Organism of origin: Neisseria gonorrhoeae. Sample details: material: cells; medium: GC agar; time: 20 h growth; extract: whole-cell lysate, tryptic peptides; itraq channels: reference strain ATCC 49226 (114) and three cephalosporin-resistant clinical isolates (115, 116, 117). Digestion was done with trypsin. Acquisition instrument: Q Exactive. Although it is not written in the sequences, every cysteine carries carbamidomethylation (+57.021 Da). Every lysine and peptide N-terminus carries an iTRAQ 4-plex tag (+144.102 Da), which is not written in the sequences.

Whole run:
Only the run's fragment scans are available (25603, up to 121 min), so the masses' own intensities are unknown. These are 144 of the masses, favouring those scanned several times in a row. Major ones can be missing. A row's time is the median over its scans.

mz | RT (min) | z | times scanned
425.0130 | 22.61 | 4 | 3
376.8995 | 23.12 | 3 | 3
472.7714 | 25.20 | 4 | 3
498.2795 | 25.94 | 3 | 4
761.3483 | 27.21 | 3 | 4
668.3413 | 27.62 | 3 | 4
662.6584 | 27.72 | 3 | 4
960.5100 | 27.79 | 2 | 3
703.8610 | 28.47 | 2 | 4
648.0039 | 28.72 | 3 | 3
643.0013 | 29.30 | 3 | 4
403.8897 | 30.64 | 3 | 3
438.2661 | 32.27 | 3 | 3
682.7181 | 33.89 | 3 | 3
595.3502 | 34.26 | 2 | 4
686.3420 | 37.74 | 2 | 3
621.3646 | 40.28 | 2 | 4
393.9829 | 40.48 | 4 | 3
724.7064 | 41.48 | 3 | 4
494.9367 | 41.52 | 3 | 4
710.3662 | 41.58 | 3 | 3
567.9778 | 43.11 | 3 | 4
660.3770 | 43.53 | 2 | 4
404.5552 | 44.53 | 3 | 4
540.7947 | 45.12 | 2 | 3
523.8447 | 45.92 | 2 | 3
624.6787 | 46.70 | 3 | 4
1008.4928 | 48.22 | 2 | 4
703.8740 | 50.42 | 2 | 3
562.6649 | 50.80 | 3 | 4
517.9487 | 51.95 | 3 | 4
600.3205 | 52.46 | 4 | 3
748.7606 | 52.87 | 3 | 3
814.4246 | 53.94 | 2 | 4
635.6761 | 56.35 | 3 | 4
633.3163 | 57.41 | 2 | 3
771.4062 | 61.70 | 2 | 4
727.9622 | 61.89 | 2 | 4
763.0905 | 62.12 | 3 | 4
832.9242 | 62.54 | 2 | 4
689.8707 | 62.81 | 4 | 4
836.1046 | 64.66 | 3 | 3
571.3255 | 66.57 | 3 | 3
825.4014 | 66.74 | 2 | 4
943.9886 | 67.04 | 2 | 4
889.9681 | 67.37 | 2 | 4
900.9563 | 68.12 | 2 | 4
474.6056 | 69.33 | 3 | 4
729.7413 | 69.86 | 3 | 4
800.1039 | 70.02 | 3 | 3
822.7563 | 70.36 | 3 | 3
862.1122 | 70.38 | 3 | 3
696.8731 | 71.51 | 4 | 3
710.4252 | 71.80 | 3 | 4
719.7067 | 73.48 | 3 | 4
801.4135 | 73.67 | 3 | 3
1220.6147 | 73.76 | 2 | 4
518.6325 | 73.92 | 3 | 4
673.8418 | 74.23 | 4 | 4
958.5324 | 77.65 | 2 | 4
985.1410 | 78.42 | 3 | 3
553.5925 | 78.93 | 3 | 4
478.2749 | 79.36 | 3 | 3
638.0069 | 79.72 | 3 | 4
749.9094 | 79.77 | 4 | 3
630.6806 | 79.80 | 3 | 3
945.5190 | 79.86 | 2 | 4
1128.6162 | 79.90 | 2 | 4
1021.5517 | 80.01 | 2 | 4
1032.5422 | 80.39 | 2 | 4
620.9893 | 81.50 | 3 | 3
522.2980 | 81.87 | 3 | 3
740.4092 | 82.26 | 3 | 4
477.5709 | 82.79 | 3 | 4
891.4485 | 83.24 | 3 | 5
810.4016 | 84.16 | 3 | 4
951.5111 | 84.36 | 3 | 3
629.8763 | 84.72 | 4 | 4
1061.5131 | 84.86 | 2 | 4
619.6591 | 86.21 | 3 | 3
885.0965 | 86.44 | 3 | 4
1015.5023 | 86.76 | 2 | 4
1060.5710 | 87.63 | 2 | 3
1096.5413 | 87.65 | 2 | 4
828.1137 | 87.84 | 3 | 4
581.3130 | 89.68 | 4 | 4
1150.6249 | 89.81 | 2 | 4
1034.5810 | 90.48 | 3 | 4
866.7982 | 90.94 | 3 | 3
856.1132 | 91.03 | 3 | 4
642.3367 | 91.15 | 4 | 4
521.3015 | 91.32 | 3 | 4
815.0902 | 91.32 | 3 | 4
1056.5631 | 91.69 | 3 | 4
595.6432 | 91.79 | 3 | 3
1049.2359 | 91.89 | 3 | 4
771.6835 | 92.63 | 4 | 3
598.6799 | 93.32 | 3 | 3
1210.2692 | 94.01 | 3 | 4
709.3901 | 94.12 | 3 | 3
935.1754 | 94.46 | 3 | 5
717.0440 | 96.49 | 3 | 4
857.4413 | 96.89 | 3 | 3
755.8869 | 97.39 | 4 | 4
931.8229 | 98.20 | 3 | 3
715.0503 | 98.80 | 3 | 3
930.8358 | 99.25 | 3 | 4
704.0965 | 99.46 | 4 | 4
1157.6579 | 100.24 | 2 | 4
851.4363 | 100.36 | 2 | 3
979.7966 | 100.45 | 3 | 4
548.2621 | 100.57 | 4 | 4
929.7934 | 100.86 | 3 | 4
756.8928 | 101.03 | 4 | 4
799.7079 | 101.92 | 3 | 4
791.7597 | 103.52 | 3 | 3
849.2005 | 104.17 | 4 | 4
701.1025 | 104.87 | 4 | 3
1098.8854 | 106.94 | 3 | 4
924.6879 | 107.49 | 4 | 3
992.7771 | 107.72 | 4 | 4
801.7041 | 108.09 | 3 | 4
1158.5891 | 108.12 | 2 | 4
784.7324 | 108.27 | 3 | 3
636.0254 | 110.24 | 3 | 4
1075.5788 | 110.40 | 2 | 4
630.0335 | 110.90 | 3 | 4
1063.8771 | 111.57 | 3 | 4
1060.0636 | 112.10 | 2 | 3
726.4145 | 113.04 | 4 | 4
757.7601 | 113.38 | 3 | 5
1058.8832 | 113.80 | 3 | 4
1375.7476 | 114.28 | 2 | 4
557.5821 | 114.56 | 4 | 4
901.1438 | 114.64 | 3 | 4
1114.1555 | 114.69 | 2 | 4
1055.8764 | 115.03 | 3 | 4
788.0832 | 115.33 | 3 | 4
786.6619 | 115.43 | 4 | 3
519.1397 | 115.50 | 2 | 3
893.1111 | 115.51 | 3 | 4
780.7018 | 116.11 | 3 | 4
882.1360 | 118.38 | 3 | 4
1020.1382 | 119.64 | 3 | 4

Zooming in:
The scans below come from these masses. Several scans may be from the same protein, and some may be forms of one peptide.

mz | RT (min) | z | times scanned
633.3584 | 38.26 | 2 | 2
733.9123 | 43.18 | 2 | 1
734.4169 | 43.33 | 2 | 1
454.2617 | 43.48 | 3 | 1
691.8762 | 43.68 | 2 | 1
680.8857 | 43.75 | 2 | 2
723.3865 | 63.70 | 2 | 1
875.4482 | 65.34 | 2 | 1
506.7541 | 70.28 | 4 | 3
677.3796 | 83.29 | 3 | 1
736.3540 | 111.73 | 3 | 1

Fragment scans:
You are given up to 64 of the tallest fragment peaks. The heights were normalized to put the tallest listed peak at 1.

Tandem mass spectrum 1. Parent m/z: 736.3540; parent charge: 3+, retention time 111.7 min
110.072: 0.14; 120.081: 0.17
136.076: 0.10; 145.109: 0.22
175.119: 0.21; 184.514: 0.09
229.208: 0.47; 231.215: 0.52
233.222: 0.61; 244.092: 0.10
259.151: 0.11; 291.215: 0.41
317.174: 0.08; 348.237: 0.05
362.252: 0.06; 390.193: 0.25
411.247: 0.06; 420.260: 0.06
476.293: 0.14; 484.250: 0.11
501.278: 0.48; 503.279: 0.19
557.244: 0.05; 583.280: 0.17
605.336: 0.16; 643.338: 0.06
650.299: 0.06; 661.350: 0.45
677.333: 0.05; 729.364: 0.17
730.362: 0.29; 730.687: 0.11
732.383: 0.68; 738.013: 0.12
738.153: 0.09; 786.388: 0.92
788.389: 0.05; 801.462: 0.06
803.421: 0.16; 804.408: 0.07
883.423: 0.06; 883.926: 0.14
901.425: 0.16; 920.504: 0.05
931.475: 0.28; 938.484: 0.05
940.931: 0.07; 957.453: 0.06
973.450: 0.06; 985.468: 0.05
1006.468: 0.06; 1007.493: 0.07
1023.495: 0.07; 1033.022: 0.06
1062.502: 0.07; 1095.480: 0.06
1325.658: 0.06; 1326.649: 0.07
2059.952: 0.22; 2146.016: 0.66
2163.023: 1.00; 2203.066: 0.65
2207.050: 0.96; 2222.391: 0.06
Rank 1: no confident match

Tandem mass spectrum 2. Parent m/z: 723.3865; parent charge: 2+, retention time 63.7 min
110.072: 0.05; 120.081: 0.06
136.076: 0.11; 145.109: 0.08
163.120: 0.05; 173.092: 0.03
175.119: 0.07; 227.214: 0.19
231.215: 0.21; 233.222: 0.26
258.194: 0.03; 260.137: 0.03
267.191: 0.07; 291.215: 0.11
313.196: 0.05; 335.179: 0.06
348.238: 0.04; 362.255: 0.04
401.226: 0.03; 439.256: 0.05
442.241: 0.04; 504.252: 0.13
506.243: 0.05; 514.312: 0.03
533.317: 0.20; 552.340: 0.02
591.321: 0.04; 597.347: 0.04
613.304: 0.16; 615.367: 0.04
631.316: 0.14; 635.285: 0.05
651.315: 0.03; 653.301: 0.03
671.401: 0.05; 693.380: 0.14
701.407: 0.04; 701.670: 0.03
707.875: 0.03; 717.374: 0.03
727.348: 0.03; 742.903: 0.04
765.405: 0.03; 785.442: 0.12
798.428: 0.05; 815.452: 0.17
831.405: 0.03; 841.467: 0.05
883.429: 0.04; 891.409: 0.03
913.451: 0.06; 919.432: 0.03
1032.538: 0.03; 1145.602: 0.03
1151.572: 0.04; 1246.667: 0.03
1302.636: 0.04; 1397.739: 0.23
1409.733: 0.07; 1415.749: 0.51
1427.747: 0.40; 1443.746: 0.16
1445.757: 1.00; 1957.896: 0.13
Rank 1: unidentified

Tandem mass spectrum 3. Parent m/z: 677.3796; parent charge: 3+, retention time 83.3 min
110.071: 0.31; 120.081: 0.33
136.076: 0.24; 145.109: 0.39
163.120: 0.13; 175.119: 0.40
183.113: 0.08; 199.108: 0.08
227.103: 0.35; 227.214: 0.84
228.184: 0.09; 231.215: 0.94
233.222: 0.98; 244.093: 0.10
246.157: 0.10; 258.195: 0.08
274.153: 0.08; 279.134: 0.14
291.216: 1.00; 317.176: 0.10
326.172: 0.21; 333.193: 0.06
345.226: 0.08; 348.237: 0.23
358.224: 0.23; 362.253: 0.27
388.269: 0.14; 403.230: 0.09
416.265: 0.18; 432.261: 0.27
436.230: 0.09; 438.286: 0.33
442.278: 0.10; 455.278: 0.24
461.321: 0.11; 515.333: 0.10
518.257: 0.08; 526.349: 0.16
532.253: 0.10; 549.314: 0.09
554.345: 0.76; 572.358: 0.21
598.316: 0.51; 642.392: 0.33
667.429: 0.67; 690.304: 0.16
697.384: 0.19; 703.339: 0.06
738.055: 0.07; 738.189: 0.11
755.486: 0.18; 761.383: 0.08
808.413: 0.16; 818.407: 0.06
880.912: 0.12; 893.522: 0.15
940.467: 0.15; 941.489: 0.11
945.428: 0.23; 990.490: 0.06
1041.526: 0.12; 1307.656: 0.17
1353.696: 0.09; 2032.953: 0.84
Rank 1: VNPVIPEVVNQVCFK - high, 90%
Fragment ions:
- 120.081: imm(F)
- 145.109: tag ion
- 291.216: y1
- 326.172: int PEV
- 358.224: b2
- 438.286: y2
- 455.278: b3
- 526.349: a4
- 554.345: b4
- 598.316: y3
- 667.429: b5
- 697.384: y4
- 808.413: y5-NH3
- 893.522: b7

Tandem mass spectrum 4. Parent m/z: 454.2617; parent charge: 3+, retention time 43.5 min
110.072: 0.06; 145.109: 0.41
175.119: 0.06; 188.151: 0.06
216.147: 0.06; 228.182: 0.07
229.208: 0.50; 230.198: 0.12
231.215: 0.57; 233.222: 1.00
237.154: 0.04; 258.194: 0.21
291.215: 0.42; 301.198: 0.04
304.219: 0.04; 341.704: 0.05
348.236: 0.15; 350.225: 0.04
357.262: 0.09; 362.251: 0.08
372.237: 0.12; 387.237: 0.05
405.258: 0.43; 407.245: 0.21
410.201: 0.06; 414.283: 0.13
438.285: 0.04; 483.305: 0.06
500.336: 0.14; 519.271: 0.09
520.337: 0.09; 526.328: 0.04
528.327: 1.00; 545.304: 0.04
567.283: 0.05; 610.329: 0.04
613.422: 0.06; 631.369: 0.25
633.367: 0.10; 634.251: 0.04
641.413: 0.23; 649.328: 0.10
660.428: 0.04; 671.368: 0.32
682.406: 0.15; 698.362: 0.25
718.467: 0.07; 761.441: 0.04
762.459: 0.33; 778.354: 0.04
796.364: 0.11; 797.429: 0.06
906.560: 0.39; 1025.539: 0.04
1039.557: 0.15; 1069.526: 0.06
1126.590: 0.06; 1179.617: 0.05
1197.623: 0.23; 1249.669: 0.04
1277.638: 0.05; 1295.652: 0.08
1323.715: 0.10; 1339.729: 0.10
Rank 1: LVGNIAEDGGK - very high, 99%
Fragment ions:
- 145.109: tag ion
- 230.198: a1
- 258.194: b1
- 291.215: y1
- 348.236: y2
- 357.262: b2
- 405.258: y3
- 414.283: b3
- 528.327: b4
- 641.413: b5
- 649.328: y5

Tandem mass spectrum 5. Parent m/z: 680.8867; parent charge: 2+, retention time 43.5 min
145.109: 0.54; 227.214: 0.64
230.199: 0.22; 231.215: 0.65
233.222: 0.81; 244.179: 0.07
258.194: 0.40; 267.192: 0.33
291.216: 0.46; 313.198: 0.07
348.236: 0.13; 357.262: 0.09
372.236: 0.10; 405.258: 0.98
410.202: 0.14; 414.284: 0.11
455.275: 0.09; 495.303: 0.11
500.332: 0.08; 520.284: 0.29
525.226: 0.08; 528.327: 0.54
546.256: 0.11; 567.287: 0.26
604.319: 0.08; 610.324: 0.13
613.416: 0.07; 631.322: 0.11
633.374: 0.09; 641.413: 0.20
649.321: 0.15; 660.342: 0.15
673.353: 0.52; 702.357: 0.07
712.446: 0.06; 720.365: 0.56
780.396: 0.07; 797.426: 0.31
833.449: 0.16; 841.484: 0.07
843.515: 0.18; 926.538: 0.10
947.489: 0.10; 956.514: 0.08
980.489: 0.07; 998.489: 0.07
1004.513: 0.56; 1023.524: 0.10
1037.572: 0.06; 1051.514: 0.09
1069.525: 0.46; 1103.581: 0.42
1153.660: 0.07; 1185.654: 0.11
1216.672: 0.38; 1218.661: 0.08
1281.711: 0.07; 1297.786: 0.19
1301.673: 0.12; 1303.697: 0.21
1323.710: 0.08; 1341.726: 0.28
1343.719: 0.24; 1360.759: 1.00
The same neutral mass as scan 4, at another charge and at about the same time. Recurring here: that scan's b2, b3, b4, b5, y1, y2, y3 and y5.
Rank 1: LVGNIAEDGGK - very high, 99%
Fragment ions:
- 145.109: tag ion
- 230.199: a1
- 258.194: b1
- 291.216: y1
- 348.236: y2
- 357.262: b2
- 405.258: y3
- 414.284: b3
- 500.332: a4
- 520.284: y4
- 528.327: b4
- 613.416: a5
- 631.322: y5-H2O
- 641.413: b5
- 649.321: y5
- 702.357: y6-H2O
- 712.446: b6
- 720.365: y6
- 833.449: y7
- 841.484: b7
- 947.489: y8
- 956.514: b8
- 1004.513: y9
- 1103.581: y10
- 1360.759: p

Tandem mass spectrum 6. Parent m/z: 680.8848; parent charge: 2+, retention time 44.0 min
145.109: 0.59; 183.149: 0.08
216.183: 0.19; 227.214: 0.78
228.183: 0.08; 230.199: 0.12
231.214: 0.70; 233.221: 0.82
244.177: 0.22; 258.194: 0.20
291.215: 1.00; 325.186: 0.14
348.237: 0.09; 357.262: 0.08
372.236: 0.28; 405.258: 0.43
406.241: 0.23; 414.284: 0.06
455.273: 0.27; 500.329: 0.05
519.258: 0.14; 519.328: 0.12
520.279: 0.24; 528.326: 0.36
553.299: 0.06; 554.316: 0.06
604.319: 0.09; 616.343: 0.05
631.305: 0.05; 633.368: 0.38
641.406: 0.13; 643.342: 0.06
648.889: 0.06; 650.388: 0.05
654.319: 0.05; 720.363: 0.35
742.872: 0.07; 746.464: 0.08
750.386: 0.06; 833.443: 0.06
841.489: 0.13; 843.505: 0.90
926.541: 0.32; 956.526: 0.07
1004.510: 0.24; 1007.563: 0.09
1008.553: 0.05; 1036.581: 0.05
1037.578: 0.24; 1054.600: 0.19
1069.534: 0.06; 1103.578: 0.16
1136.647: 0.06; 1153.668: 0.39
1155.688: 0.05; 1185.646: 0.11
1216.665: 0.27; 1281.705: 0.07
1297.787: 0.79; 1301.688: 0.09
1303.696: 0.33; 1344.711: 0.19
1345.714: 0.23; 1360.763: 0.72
The same precursor as scan 5. Shared peaks include that scan's y1, y2, y3, y4, y6, y7, y9 and y10.
Rank 1: LVGNIAEDGGK - very high, 99%
Fragment ions:
- 145.109: tag ion
- 230.199: a1
- 258.194: b1
- 291.215: y1
- 348.237: y2
- 357.262: b2
- 405.258: y3
- 414.284: b3
- 500.329: a4
- 520.279: y4
- 528.326: b4
- 641.406: b5
- 720.363: y6
- 833.443: y7
- 841.489: b7
- 956.526: b8
- 1004.510: y9
- 1103.578: y10
- 1360.763: p

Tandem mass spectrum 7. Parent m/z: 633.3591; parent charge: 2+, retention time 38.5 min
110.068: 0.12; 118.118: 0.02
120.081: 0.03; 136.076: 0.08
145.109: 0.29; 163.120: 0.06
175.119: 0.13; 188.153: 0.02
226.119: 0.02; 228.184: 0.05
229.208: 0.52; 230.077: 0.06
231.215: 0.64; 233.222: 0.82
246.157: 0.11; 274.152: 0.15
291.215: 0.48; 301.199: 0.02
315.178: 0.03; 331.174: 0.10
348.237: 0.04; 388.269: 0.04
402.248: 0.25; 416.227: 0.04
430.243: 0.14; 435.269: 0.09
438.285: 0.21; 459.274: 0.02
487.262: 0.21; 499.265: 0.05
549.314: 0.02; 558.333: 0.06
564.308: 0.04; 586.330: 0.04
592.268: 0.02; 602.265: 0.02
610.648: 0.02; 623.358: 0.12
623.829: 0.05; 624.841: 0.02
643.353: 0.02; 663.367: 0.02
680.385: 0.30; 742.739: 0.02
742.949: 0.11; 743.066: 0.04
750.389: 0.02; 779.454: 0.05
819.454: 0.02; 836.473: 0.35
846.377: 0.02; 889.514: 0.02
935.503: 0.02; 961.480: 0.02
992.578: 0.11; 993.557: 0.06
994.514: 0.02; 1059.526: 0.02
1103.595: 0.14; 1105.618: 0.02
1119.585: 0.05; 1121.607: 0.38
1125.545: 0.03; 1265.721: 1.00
Rank 1: no confident match

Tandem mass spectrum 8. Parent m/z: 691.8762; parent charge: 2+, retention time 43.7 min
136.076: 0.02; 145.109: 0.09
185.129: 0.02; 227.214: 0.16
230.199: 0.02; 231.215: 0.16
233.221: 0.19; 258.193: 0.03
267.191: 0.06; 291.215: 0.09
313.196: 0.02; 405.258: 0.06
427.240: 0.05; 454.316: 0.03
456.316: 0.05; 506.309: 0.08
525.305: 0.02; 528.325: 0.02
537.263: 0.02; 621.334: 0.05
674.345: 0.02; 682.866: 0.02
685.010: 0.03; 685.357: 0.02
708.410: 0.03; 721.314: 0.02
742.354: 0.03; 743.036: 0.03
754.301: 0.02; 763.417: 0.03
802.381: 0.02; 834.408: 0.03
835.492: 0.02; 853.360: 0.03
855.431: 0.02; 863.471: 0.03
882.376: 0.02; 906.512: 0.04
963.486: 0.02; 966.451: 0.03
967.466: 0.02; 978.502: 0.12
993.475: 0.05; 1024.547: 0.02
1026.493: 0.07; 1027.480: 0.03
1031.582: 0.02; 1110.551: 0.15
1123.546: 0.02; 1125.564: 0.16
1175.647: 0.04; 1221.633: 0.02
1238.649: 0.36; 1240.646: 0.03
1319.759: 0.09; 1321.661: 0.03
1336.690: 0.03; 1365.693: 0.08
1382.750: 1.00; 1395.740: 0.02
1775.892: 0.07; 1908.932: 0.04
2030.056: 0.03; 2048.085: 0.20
Rank 1: LVGNIAEDGGK + a sodium ion in place of a proton (+21.982 Da) (site open) - low, 40%
Fragment ions:
- 145.109: tag ion
- 230.199: a1
- 258.193: b1
- 291.215: y1
- 405.258: y3
- 528.325: b4
- 682.866: p-H2O++
- 742.354: y6
- 855.431: y7
- 863.471: b7
- 978.502: b8
- 1026.493: y9
- 1125.564: y10
- 1382.750: p

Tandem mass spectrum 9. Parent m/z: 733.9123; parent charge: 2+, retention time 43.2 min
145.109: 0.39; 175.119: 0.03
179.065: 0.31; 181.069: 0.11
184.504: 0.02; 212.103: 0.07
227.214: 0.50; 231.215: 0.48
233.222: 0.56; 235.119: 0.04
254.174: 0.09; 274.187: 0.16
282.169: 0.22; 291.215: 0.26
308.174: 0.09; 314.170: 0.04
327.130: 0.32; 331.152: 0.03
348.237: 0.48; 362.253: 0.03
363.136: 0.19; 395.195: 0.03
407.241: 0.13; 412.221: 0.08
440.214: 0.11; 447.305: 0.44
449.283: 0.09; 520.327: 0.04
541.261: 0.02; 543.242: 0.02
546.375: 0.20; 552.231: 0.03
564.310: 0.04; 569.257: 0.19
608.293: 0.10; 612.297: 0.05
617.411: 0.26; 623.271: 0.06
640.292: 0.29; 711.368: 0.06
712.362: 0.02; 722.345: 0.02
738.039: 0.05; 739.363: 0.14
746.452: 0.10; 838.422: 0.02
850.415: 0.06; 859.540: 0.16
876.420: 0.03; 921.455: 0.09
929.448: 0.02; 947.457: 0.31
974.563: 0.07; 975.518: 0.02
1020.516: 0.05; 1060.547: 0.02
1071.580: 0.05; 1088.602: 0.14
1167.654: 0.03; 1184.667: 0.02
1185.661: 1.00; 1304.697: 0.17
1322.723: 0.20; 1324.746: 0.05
Rank 1: HPNDLEAVVGK - very high, 99%
Fragment ions:
- 145.109: tag ion
- 212.103: int PN
- 254.174: a1
- 274.187: y1-NH3
- 282.169: b1
- 291.215: y1
- 314.170: int LEA
- 327.130: int PND
- 348.237: y2
- 440.214: int PNDL
- 447.305: y3
- 546.375: y4
- 569.257: int PNDLE
- 608.293: b4
- 617.411: y5
- 640.292: int PNDLEA
- 746.452: y6
- 850.415: b6
- 859.540: y7
- 921.455: b7
- 974.563: y8
- 1020.516: b8
- 1071.580: y9-NH3
- 1088.602: y9
- 1167.654: y10-H2O
- 1185.661: y10

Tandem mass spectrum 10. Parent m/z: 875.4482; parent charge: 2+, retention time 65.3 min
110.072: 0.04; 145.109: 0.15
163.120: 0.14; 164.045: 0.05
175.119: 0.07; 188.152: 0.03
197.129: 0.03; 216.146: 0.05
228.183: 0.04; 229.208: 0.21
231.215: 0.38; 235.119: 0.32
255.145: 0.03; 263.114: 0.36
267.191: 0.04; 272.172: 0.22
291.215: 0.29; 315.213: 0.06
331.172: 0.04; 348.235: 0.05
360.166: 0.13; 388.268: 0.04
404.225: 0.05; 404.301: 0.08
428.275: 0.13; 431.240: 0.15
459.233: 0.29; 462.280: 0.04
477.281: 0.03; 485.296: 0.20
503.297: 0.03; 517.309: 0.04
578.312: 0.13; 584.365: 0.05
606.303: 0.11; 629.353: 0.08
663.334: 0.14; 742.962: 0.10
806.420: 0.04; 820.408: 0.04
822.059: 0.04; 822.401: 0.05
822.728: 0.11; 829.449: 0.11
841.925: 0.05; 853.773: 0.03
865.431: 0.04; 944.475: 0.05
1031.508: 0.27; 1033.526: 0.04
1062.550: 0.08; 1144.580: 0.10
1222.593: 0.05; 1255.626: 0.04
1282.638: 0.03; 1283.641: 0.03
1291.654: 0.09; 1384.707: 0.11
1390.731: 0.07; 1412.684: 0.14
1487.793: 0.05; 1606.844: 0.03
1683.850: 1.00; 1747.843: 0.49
Rank 1: no reliable match

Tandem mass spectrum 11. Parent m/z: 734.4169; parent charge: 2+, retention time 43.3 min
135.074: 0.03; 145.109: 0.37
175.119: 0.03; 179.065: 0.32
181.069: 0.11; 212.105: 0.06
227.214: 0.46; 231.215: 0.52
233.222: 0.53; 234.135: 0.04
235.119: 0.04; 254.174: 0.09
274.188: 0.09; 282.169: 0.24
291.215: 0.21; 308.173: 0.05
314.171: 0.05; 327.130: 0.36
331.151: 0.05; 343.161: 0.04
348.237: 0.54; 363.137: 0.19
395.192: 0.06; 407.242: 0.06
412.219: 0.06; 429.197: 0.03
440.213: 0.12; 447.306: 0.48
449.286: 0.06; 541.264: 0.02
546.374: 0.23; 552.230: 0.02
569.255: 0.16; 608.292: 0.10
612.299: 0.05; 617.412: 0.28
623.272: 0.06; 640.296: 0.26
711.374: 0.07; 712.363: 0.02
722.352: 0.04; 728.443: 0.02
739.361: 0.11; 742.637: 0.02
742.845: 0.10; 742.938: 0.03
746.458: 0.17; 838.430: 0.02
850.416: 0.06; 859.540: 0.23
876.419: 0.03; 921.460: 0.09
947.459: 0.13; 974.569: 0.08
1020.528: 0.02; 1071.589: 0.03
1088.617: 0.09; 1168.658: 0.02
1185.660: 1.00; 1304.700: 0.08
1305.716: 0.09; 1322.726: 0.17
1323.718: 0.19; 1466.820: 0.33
Rank 1: HPNDLEAVVGK isolated at M+1 - very high, 99%
Fragment ions:
- 145.109: tag ion
- 212.105: int PN
- 254.174: a1
- 274.188: y1-NH3
- 282.169: b1
- 291.215: y1
- 314.171: int LEA
- 327.130: int PND
- 343.161: int NDL
- 348.237: y2
- 429.197: int DLEA
- 440.213: int PNDL
- 447.306: y3
- 546.374: y4
- 569.255: int PNDLE
- 608.292: b4
- 617.412: y5
- 640.296: int PNDLEA
- 728.443: y6-H2O
- 746.458: y6
- 850.416: b6
- 859.540: y7
- 921.460: b7
- 974.569: y8
- 1020.528: b8
- 1071.589: y9-NH3
- 1088.617: y9
- 1185.660: y10
- 1466.820: p

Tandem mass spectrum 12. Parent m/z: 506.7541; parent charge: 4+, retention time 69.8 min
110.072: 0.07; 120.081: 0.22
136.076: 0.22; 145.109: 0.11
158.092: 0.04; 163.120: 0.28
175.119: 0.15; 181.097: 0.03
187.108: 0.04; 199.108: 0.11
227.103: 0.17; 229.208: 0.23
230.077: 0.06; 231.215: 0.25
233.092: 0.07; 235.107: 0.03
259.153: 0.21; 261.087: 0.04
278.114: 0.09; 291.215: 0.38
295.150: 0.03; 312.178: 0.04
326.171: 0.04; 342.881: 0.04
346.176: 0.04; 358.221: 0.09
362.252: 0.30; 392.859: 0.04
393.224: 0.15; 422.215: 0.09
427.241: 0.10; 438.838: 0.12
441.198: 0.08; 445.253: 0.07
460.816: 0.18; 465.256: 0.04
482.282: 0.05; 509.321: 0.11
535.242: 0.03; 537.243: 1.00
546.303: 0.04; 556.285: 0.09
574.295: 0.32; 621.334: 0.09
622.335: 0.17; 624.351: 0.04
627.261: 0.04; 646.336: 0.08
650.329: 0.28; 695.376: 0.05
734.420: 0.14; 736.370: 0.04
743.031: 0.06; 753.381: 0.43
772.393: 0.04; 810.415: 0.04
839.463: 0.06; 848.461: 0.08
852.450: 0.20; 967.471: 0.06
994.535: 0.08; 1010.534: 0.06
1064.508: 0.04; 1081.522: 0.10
Rank 1: unassigned

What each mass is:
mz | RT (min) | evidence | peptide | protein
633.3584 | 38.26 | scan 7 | unlabelled | -
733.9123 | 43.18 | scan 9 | HPNDLEAVVGK | Lipoprotein (A0A378VVC1)
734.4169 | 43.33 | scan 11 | HPNDLEAVVGK isolated at M+1 | Lipoprotein (A0A378VVC1)
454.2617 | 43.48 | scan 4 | LVGNIAEDGGK | Lipoprotein (A0A378VVC1)
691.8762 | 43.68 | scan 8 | LVGNIAEDGGK, carrying a sodium ion in place of a proton (+21.982 Da) at an undetermined site (only a guess) | Lipoprotein (A0A378VVC1), if the peptide is right
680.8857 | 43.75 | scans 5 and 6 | LVGNIAEDGGK | Lipoprotein (A0A378VVC1)
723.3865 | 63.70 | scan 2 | unlabelled | -
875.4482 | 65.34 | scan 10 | unlabelled | -
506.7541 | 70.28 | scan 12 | unlabelled | -
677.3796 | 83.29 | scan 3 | VNPVIPEVVNQVCFK | aspA
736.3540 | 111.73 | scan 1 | unlabelled | -

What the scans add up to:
- Scans 4, 5, 6, 9 and 11: 2 peptides of Lipoprotein (NCTC11421_01070, A0A378VVC1). These scans cover residues 91-101 and 127-137 of its 183 residues. Scan 8 may belong here too.